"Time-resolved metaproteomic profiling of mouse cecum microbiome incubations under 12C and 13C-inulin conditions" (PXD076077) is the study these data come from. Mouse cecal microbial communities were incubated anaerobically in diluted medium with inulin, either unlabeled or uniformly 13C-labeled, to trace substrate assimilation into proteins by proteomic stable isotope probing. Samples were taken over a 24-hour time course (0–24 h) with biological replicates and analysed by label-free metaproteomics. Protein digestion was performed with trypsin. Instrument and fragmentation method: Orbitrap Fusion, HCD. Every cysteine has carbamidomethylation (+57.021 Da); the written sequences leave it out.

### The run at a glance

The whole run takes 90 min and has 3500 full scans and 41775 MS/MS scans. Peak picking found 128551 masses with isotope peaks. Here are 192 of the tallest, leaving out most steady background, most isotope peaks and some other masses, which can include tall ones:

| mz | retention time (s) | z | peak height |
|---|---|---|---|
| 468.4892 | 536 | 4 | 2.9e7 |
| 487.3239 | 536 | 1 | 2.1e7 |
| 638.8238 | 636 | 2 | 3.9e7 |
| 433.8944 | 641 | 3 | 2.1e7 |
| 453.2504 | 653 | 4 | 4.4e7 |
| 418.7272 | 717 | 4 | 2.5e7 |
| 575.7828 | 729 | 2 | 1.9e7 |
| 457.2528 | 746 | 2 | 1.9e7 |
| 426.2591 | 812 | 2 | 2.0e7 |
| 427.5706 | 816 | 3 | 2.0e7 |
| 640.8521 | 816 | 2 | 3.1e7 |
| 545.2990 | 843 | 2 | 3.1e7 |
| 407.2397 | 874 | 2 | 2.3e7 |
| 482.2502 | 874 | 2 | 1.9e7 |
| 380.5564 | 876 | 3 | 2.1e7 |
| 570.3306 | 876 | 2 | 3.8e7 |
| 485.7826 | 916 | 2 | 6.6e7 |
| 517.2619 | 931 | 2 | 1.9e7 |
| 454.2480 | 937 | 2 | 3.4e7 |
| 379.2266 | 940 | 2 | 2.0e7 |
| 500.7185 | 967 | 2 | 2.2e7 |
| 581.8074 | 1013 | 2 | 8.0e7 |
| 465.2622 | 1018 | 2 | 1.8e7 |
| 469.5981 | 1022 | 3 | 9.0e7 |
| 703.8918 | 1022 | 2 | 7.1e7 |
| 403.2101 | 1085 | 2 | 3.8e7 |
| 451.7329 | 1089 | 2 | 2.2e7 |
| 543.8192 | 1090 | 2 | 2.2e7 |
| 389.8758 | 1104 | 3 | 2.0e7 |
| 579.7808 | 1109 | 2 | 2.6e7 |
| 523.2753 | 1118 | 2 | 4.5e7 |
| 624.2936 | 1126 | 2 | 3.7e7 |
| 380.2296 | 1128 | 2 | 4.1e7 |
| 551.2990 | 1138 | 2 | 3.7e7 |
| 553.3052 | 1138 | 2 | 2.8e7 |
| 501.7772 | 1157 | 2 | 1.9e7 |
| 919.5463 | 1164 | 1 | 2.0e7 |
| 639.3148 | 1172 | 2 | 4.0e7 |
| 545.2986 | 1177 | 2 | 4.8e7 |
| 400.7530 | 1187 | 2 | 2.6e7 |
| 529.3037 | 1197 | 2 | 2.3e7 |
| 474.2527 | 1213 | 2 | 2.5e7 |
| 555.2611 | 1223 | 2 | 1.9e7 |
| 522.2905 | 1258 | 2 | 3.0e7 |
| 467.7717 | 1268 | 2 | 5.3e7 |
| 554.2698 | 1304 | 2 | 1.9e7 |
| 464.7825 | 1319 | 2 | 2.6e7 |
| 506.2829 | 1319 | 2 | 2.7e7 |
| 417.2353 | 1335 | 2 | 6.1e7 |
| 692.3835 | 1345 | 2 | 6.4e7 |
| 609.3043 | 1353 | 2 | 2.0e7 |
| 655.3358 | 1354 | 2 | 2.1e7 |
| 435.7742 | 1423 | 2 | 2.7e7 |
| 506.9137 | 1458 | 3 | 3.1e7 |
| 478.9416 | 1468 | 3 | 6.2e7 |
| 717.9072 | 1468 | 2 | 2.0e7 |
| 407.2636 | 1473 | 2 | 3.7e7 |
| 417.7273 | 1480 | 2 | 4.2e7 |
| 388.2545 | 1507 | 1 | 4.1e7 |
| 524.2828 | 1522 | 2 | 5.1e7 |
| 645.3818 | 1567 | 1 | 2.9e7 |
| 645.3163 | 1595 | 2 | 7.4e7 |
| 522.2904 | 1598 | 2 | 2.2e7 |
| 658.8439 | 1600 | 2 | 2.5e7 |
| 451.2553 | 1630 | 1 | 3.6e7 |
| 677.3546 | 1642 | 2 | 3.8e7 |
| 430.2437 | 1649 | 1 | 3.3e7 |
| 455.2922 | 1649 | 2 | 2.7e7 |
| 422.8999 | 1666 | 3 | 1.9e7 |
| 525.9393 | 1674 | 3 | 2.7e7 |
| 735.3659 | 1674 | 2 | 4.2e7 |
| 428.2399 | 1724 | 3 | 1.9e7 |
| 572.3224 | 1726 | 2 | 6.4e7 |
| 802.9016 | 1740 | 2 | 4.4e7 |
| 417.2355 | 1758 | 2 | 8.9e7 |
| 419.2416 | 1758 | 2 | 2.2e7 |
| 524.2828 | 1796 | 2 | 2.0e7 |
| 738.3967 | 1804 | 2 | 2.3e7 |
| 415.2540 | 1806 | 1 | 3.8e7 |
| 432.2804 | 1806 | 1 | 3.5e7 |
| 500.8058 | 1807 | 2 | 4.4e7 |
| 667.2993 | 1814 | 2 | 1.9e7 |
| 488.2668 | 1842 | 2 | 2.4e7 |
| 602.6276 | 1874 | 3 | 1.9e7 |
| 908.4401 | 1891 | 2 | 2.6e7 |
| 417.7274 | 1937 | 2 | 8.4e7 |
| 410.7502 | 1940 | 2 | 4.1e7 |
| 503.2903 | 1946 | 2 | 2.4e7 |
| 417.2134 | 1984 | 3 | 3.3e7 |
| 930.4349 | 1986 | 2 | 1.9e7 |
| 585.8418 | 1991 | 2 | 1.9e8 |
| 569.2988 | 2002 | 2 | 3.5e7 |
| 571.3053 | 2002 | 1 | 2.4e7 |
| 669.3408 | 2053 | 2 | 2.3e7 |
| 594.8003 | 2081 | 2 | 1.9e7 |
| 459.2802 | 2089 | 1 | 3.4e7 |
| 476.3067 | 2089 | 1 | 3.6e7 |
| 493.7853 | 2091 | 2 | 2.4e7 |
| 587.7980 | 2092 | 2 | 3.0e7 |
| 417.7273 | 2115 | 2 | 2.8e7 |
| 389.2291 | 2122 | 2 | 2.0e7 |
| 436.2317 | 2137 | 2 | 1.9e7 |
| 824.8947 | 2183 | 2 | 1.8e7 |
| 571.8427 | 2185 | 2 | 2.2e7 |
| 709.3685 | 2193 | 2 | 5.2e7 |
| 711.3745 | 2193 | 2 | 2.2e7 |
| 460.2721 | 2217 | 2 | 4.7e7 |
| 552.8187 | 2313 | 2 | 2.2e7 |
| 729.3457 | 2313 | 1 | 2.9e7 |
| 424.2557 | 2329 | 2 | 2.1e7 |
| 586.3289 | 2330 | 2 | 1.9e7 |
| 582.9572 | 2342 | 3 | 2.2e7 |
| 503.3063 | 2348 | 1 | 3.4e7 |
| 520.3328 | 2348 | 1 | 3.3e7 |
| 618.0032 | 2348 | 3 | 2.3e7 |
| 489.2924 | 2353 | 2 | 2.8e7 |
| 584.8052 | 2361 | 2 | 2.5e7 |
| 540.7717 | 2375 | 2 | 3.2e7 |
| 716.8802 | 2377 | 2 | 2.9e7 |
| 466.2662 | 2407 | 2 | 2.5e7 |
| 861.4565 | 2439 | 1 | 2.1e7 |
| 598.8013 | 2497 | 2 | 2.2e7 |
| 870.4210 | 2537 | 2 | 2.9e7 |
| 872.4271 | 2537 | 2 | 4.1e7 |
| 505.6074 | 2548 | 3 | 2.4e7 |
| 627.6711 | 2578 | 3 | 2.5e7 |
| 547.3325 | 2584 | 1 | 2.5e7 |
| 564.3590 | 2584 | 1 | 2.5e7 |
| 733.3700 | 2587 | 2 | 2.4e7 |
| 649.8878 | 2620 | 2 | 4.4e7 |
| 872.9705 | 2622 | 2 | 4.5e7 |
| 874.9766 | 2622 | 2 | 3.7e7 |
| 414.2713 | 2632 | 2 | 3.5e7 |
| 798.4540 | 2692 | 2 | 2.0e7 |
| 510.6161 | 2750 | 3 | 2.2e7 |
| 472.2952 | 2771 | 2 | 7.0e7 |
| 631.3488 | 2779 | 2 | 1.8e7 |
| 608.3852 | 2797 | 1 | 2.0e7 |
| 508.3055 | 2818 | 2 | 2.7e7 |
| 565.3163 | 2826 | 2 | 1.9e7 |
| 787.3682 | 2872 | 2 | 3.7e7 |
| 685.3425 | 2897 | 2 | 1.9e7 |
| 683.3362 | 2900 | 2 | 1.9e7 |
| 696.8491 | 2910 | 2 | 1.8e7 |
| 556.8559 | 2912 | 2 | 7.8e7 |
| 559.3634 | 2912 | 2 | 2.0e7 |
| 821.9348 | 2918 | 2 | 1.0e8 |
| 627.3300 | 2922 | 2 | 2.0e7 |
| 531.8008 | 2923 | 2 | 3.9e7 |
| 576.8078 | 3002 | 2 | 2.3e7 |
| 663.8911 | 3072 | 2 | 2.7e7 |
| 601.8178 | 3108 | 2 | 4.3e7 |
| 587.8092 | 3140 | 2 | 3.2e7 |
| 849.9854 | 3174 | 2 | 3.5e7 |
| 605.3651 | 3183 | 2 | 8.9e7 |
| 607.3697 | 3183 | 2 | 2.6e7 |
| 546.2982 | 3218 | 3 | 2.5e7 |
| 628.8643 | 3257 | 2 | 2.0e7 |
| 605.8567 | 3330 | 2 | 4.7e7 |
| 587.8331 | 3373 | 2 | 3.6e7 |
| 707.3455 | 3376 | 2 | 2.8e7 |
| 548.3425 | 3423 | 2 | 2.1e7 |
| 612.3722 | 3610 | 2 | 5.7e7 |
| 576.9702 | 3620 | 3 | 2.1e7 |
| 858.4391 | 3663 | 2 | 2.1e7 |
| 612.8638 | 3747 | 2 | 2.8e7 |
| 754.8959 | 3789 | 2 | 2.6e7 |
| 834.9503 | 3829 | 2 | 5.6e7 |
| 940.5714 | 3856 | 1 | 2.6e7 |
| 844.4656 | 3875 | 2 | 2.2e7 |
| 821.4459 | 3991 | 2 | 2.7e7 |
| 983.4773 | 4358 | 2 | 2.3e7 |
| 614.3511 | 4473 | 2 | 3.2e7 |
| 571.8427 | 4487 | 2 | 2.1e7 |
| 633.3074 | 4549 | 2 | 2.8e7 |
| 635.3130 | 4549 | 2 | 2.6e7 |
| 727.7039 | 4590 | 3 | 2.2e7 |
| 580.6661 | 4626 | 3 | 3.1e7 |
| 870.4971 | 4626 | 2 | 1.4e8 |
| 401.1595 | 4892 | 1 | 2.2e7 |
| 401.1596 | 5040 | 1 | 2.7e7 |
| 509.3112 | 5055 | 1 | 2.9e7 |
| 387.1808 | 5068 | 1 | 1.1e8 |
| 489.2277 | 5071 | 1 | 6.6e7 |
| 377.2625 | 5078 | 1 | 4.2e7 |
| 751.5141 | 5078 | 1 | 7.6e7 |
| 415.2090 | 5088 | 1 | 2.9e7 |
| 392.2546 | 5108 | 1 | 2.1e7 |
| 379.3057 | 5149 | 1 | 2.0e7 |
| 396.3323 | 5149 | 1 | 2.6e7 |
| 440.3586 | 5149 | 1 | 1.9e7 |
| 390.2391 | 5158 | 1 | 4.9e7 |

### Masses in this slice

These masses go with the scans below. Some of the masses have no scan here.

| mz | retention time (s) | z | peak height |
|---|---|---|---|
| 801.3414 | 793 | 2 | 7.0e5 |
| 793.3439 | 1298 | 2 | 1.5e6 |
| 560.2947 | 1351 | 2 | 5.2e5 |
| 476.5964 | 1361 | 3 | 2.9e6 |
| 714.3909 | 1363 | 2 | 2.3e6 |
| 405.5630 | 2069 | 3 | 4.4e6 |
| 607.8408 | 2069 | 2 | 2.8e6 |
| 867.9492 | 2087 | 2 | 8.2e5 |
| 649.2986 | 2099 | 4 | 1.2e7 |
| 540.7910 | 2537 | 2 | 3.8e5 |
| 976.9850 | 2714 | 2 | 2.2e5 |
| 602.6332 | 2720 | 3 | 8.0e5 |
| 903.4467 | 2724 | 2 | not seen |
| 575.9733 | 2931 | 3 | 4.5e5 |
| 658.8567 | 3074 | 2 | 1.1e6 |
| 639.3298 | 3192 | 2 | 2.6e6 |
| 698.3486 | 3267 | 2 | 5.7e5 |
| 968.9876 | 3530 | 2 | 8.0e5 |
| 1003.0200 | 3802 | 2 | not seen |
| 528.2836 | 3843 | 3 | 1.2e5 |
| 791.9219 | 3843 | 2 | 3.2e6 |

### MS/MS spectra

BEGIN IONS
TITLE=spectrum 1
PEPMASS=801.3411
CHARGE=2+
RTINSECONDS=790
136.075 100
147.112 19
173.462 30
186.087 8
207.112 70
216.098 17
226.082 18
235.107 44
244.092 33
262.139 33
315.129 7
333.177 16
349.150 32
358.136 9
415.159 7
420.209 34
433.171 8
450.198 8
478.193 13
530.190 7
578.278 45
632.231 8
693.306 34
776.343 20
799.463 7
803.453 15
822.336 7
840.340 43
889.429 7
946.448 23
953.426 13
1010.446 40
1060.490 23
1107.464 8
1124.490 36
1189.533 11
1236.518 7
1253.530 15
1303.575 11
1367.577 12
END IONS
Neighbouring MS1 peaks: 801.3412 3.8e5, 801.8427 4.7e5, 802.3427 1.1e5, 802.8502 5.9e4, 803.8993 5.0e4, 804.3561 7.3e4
Identified fragments: {"147.112": "y(1) +K", "262.139": "y(2) +D", "333.177": "y(3) +A", "420.209": "y(4) +S", "578.278": "y(6) +GT", "693.306": "y(7) +D", "840.340": "y(8) +M(ox)", "953.426": "y(9) +L", "1010.446": "y(10) +G", "1124.490": "y(11) +N", "1253.530": "y(12) +E", "1367.577": "y(13) +N", "235.107": "b(2) +YA", "349.150": "b(3) +N", "478.193": "b(4) +E", "776.343": "y(8)-CH4SO", "822.336": "y(8)-H2O", "889.429": "y(9)-CH4SO", "946.448": "y(10)-CH4SO", "1060.490": "y(11)-CH4SO", "1107.464": "y(11)-NH3", "1189.533": "y(12)-CH4SO", "1303.575": "y(13)-CH4SO", "632.231": "b(6)-NH3", "207.112": "a(2)", "450.198": "a(4)", "186.087": "AN internal", "216.098": "NE-CO internal", "226.082": "NE-H2O internal", "244.092": "NE internal", "315.129": "ANE internal", "358.136": "NEN internal", "415.159": "NENG internal", "433.171": "GLM(ox)D internal", "136.075": "Imm-Y"}
Call: YANENGLM(ox)DGTSADK
Confidence: 99%

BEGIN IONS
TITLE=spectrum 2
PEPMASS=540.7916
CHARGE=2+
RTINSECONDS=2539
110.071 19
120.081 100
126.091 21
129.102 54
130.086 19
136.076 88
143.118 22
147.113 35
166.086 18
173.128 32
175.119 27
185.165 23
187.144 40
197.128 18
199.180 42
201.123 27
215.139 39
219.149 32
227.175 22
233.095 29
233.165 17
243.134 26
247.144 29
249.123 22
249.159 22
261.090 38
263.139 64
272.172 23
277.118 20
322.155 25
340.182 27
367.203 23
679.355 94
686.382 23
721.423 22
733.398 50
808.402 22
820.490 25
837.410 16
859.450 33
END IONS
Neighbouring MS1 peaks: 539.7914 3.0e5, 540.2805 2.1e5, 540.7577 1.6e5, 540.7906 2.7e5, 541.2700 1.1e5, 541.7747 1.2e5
Identified fragments: {"147.113": "y(1) +K", "721.423": "y(6)", "820.490": "y(7) +V", "261.090": "b(2) +ME", "129.102": "y(1)-H2O", "130.086": "y(1)-NH3", "233.095": "a(2)", "136.076": "Imm-Y"}
Call: MEVAIYNIK
Confidence: 90%

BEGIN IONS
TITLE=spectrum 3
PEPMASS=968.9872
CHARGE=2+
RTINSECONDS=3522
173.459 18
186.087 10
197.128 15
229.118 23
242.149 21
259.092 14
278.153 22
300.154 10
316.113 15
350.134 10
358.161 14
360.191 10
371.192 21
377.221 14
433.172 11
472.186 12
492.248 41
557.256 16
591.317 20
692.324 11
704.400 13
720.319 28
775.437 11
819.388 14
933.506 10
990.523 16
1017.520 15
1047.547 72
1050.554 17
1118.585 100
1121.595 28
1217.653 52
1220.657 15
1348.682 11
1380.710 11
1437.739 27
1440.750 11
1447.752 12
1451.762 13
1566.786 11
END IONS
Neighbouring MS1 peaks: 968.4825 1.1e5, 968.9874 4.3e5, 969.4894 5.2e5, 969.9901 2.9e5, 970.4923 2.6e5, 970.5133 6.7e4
Identified fragments: {"278.153": "y(2) +MK", "377.221": "y(3) +V", "492.248": "y(4) +D", "591.317": "y(5) +V", "704.400": "y(6) +L", "775.437": "y(7) +A", "933.506": "y(9) +GT", "990.523": "y(10) +G", "1047.547": "y(11) +G", "1118.585": "y(12) +A", "1217.653": "y(13) +V", "1380.710": "y(14) +Y", "1437.739": "y(15) +G", "1566.786": "y(16) +E", "242.149": "b(3) +AAV", "371.192": "b(4) +E", "557.256": "b(6) +EG", "720.319": "b(7) +Y", "819.388": "b(8) +V", "360.191": "y(3)-NH3", "692.324": "a(7)", "186.087": "AGG internal", "229.118": "VE internal", "259.092": "EE internal", "300.154": "AVE internal", "316.113": "EEG internal", "350.134": "EGY internal", "358.161": "VEE internal"}
Call: AAVEEGYVAGGGTALVDVMK
Confidence: 99%

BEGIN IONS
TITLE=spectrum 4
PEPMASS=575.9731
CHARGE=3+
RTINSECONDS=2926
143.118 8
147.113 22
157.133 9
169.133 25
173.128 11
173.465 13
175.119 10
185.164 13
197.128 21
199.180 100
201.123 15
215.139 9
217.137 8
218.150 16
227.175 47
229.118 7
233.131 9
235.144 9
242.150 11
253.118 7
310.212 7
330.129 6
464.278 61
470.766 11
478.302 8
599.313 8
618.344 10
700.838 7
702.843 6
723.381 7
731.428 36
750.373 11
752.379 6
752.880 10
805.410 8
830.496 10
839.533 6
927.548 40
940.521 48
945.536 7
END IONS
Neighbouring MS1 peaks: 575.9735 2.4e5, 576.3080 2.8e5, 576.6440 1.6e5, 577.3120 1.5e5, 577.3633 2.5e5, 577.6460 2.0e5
Identified fragments: {"147.113": "y(1) +K", "218.150": "y(2) +A", "478.302": "y(4) +FI", "940.521": "y(8)", "470.766": "y(8)^2+", "700.838": "y(12)^2+", "750.373": "y(13)^2+ +V", "227.175": "b(2) +LL", "201.123": "y(2)-NH3", "199.180": "a(2)", "330.129": "VDD internal", "723.381": "PEHVFI internal"}
Call: LLVDDTEPEHVFIAK
Confidence: 90%

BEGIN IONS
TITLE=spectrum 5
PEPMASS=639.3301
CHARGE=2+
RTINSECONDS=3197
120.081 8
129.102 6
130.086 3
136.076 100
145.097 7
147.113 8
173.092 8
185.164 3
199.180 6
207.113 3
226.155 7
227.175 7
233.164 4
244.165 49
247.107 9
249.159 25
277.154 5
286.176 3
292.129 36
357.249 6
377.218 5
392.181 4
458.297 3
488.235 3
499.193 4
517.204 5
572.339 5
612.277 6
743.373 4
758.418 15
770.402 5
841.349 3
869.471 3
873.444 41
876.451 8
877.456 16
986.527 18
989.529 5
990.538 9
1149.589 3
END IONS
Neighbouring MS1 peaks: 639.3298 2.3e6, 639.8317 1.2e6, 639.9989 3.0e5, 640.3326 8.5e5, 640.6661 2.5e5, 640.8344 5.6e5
Identified fragments: {"147.113": "y(1) +K", "244.165": "y(2) +P", "357.249": "y(3) +L", "458.297": "y(4) +T", "572.339": "y(5) +N", "758.418": "y(6) +W", "873.444": "y(7) +D", "986.527": "y(8) +I", "1149.589": "y(9) +Y", "292.129": "b(3) +GAY", "129.102": "y(1)-H2O", "130.086": "y(1)-NH3", "226.155": "y(2)-H2O", "249.159": "YI-CO internal", "277.154": "YI internal", "392.181": "YID internal", "517.204": "DWNT internal", "136.076": "Imm-Y"}
Call: GAYIDWNTLPK
Confidence: 99%
Apparently also in the isolation window: TALFSSVDDIVGPKPEDK, 3+, precursor 640.00. Ions: b(2) 173.092, b(3) 286.176, y(4) 488.235, y(7) 770.402, y(8) 869.471

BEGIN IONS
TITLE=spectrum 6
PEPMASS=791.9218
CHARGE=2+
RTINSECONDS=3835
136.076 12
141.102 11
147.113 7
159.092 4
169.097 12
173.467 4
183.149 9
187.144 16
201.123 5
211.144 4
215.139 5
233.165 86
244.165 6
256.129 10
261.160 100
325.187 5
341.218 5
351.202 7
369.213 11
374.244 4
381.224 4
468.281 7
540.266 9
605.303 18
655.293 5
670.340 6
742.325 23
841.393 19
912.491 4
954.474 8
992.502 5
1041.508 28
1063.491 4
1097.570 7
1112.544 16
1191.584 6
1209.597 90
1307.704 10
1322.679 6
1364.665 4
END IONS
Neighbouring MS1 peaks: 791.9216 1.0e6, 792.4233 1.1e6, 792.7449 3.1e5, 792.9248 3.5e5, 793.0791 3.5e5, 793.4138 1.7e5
Identified fragments: {"147.113": "y(1) +K", "540.266": "y(4) +TYE", "655.293": "y(5) +D", "742.325": "y(6) +S", "841.393": "y(7) +V", "954.474": "y(8) +L", "1041.508": "y(9) +S", "1112.544": "y(10) +A", "1209.597": "y(11) +P", "605.303": "y(11)^2+", "1322.679": "y(12) +I", "261.160": "b(2) +IF", "374.244": "b(3) +I", "1191.584": "y(11)-H2O", "233.165": "a(2)", "141.102": "PA-CO internal", "169.097": "PA internal", "183.149": "IP-CO internal", "201.123": "SL internal", "211.144": "IP internal", "256.129": "PAS internal", "369.213": "IPAS internal", "468.281": "PASLV internal", "136.076": "Imm-Y"}
Call: IFIPASLVSDTYEK
Confidence: 99%

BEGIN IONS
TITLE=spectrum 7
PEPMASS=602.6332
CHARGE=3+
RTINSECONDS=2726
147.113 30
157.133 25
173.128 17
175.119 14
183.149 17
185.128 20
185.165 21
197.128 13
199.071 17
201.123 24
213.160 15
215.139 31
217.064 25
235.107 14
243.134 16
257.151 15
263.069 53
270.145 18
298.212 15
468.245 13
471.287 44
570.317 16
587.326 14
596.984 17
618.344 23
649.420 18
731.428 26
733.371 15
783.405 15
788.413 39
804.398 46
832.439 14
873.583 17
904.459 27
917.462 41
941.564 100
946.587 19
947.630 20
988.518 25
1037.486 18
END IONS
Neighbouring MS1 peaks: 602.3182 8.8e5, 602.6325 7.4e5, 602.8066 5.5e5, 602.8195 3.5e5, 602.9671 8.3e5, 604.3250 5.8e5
Identified fragments: {"147.113": "y(1) +K", "804.398": "y(8)", "988.518": "y(10) +AI"}
Call: TGCDSLAIAIGTSHGAFK
Confidence: 60%
Competing matches: another sequence or form (40%)

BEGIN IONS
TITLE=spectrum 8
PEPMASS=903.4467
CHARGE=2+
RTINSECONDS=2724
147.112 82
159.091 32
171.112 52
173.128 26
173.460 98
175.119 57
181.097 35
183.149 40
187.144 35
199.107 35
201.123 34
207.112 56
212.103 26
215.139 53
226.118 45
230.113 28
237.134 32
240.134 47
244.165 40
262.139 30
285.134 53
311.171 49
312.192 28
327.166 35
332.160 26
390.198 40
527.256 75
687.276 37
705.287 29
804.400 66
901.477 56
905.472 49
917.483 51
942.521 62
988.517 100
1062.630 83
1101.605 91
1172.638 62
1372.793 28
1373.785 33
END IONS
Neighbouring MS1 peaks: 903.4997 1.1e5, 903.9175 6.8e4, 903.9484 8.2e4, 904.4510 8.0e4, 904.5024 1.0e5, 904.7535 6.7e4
Identified fragments: {"147.112": "y(1) +K", "804.400": "y(8)", "917.483": "y(9) +I", "988.517": "y(10) +A", "1101.605": "y(11) +I", "1172.638": "y(12) +A", "705.287": "b(7)", "687.276": "b(7)-H2O"}
Call: TGCDSLAIAIGTSHGAFK
Confidence: 90%

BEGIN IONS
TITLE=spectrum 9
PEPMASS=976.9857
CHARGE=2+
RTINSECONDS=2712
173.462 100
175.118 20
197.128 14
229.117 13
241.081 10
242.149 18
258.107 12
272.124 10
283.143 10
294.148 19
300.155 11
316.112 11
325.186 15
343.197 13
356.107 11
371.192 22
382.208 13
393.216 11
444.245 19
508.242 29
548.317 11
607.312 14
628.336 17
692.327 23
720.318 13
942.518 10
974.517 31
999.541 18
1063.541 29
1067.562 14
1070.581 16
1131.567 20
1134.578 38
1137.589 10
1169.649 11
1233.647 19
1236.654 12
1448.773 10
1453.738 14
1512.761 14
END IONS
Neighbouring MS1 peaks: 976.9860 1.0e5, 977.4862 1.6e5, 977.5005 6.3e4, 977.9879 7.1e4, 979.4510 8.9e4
Relative to scan 3, the neutral mass is about 16.00 Da heavier. The peaks in common include scan 3's b(3), b(4) and b(7). Moved by the same mass: that scan's y(2) to 294.148, y(3) to 393.216, y(4) to 508.242, y(5) to 607.312, y(11) to 1063.541.
Identified fragments: {"294.148": "y(2) +M(ox)K", "393.216": "y(3) +V", "508.242": "y(4) +D", "607.312": "y(5) +V", "1063.541": "y(11)", "1134.578": "y(12) +A", "1233.647": "y(13) +V", "1453.738": "y(15) +GY", "242.149": "b(3) +AAV", "371.192": "b(4) +E", "720.318": "b(7) +EGY", "444.245": "y(4)-CH4SO", "942.518": "y(10)-CH4SO", "999.541": "y(11)-CH4SO", "1070.581": "y(12)-CH4SO", "1169.649": "y(13)-CH4SO", "343.197": "a(4)", "692.327": "a(7)", "300.155": "AVE internal", "316.112": "EEG internal"}
Call: AAVEEGYVAGGGTALVDVM(ox)K
Confidence: 99%

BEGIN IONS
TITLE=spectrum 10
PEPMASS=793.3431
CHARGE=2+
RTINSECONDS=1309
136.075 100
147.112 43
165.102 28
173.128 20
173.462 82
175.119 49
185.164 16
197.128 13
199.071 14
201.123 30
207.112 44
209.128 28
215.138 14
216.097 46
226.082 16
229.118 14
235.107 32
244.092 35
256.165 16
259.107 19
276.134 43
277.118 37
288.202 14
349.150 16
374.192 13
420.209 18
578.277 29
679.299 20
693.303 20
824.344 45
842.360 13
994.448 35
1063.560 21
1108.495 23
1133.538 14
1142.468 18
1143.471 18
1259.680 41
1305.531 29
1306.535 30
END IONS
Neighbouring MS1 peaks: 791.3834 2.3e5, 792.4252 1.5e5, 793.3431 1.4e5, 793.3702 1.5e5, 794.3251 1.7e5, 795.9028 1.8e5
Against scan 1, this peptide measures about 16.00 Da lighter. Shared peaks include that scan's b(2), b(3), y(1), y(4), y(6) and y(7). Shifted by that mass: scan 1's y(8) to 824.344, y(10) to 994.448, y(11) to 1108.495.
Identified fragments: {"147.112": "y(1) +K", "420.209": "y(4) +SAD", "578.277": "y(6) +GT", "693.303": "y(7) +D", "824.344": "y(8) +M", "994.448": "y(10) +GL", "1108.495": "y(11) +N", "235.107": "b(2) +YA", "349.150": "b(3) +N", "1306.535": "b(13)-H2O", "207.112": "a(2)", "136.075": "Imm-Y"}
Call: YANENGLMDGTSADK
Confidence: 99%

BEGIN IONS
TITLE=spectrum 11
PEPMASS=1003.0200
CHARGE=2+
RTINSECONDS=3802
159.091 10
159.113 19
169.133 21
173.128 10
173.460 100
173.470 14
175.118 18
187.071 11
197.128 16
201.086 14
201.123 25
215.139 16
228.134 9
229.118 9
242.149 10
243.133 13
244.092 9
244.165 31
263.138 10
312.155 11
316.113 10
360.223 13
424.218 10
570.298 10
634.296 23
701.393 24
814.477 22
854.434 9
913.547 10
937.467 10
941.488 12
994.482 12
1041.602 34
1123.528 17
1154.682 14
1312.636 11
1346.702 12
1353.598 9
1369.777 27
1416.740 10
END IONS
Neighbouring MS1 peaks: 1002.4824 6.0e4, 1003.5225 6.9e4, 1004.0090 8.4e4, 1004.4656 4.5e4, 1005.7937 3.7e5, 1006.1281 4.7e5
Identified fragments: {"175.118": "y(1) +R", "701.393": "y(7)", "814.477": "y(8) +L", "913.547": "y(9) +V", "1041.602": "y(10) +Q", "1154.682": "y(11) +I", "1369.777": "y(13) +SQ", "187.071": "b(2) +AD", "228.134": "LGG internal"}
Call: ADTYNASQIQVLGGLEAVR
Confidence: 90%

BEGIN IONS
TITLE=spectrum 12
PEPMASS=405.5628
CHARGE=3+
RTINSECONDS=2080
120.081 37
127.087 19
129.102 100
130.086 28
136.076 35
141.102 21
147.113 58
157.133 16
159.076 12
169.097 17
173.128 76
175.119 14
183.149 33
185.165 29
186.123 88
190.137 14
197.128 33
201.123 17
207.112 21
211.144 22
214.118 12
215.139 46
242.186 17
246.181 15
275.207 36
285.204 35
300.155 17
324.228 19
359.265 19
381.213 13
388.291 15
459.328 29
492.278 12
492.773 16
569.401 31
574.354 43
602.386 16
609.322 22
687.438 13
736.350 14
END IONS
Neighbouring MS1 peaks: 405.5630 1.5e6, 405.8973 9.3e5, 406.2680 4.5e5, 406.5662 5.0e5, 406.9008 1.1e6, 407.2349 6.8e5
Identified fragments: {"147.113": "y(1) +K", "275.207": "y(2) +K", "388.291": "y(3) +L", "459.328": "y(4) +A", "574.354": "y(5) +D", "687.438": "y(6) +L", "214.118": "b(2) +NV", "129.102": "y(1)-H2O", "130.086": "y(1)-NH3", "492.278": "y(9)-H2O^2+", "492.773": "y(9)-NH3^2+", "186.123": "a(2)", "300.155": "DAL internal"}
Call: NVQDALDALKK
Confidence: 99%

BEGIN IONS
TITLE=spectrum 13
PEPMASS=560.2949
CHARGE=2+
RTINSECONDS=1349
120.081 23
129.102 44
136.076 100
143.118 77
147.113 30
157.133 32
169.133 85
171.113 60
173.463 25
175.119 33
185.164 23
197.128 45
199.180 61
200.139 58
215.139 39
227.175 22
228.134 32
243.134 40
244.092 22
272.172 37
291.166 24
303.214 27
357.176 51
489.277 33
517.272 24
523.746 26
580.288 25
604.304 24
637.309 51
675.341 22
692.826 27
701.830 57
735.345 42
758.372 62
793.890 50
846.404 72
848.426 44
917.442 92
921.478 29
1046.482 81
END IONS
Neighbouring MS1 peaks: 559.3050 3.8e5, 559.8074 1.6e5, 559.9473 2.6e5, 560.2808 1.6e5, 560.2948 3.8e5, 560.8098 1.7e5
Identified fragments: {"147.113": "y(1) +K", "291.166": "y(3) +SG", "735.345": "y(7)", "848.426": "y(8) +L", "129.102": "y(1)-H2O"}
Call: SAILNVACSGK
Confidence: 90%

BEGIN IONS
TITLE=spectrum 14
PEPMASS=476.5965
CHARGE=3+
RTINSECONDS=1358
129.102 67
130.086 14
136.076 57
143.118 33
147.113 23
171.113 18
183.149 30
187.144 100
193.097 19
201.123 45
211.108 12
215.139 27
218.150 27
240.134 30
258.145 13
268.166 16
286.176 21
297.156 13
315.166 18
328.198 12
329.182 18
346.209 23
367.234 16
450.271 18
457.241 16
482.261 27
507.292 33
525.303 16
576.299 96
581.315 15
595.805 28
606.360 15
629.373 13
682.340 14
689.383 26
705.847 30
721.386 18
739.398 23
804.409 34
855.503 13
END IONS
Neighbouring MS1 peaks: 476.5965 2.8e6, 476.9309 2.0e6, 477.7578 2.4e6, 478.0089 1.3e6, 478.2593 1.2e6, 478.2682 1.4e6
Identified fragments: {"147.113": "y(1) +K", "218.150": "y(2) +A", "346.209": "y(3) +Q", "576.299": "y(5) +TE", "689.383": "y(6) +L", "804.409": "y(7) +D", "258.145": "b(2) +EK", "525.303": "b(5) +PIG", "739.398": "b(7) +VD", "129.102": "y(1)-H2O", "130.086": "y(1)-NH3", "201.123": "y(2)-NH3", "328.198": "y(3)-H2O", "329.182": "y(3)-NH3", "457.241": "y(4)-H2O", "240.134": "b(2)-H2O", "450.271": "b(4)-H2O", "507.292": "b(5)-H2O", "606.360": "b(6)-H2O", "721.386": "b(7)-H2O", "143.118": "IG-CO internal", "171.113": "IG internal", "187.144": "LT-CO internal", "215.139": "LT internal", "268.166": "PIG internal", "367.234": "PIGV internal", "482.261": "PIGVD internal"}
Call: EKPIGVDLTEQAK
Confidence: 99%

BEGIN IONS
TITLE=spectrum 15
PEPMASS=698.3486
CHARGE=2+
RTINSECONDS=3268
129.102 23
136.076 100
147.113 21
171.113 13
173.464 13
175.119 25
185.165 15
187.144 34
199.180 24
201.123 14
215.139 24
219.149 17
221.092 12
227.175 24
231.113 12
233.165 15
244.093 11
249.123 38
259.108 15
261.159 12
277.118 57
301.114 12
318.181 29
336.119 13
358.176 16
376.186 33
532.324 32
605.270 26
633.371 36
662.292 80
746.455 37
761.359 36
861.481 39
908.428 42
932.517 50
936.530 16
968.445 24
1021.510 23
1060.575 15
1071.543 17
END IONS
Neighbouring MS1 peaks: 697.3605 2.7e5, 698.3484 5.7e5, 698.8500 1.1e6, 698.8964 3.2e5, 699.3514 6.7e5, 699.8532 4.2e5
Identified fragments: {"175.119": "y(1) +R", "532.324": "y(4) +PLF", "633.371": "y(5) +T", "746.455": "y(6) +I", "861.481": "y(7) +D", "932.517": "y(8) +A", "1060.575": "y(10) +GA", "221.092": "b(2) +YG", "336.119": "b(3) +D", "244.093": "DGA internal", "301.114": "GDGA internal", "136.076": "Imm-Y"}
Call: YGDGAADITPLFR
Confidence: 85%
Competing matches: YGDGAADLTPLFR (10%)

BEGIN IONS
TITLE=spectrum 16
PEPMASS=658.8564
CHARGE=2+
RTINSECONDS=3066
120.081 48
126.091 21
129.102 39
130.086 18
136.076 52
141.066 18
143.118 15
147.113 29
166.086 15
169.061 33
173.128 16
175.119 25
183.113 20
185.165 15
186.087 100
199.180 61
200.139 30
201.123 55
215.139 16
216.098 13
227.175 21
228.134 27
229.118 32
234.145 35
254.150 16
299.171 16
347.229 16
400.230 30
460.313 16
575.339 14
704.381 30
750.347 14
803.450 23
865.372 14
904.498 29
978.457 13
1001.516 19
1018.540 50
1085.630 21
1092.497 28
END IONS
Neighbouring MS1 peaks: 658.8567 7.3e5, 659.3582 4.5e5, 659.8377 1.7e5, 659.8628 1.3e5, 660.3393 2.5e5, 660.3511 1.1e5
Identified fragments: {"147.113": "y(1) +K", "234.145": "y(2) +S", "347.229": "y(3) +I", "460.313": "y(4) +L", "575.339": "y(5) +D", "704.381": "y(6) +E", "803.450": "y(7) +V", "904.498": "y(8) +T", "1018.540": "y(9) +N", "186.087": "b(2) +AN", "299.171": "b(3) +I", "129.102": "y(1)-H2O", "130.086": "y(1)-NH3", "1001.516": "y(9)-NH3", "169.061": "b(2)-NH3"}
Call: ANINTVEDLISK
Confidence: 99%

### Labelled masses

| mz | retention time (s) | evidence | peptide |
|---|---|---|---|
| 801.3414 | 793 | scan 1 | YANENGLM(ox)DGTSADK |
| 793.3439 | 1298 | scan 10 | YANENGLMDGTSADK |
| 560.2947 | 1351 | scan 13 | SAILNVACSGK |
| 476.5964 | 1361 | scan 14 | EKPIGVDLTEQAK |
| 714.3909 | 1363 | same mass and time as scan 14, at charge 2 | EKPIGVDLTEQAK |
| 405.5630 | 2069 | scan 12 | NVQDALDALKK |
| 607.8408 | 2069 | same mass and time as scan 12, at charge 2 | NVQDALDALKK |
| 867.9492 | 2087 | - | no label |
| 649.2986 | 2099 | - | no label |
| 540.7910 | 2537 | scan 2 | MEVAIYNIK |
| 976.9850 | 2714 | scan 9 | AAVEEGYVAGGGTALVDVM(ox)K |
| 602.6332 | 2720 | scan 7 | TGCDSLAIAIGTSHGAFK (uncertain) |
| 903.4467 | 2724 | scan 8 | TGCDSLAIAIGTSHGAFK |
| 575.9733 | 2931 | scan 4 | LLVDDTEPEHVFIAK |
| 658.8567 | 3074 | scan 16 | ANINTVEDLISK |
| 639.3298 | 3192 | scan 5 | GAYIDWNTLPK |
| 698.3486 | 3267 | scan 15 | YGDGAADITPLFR |
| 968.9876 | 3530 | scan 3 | AAVEEGYVAGGGTALVDVMK |
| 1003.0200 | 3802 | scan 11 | ADTYNASQIQVLGGLEAVR |
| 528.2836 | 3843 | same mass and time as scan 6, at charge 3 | IFIPASLVSDTYEK |
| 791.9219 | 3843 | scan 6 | IFIPASLVSDTYEK |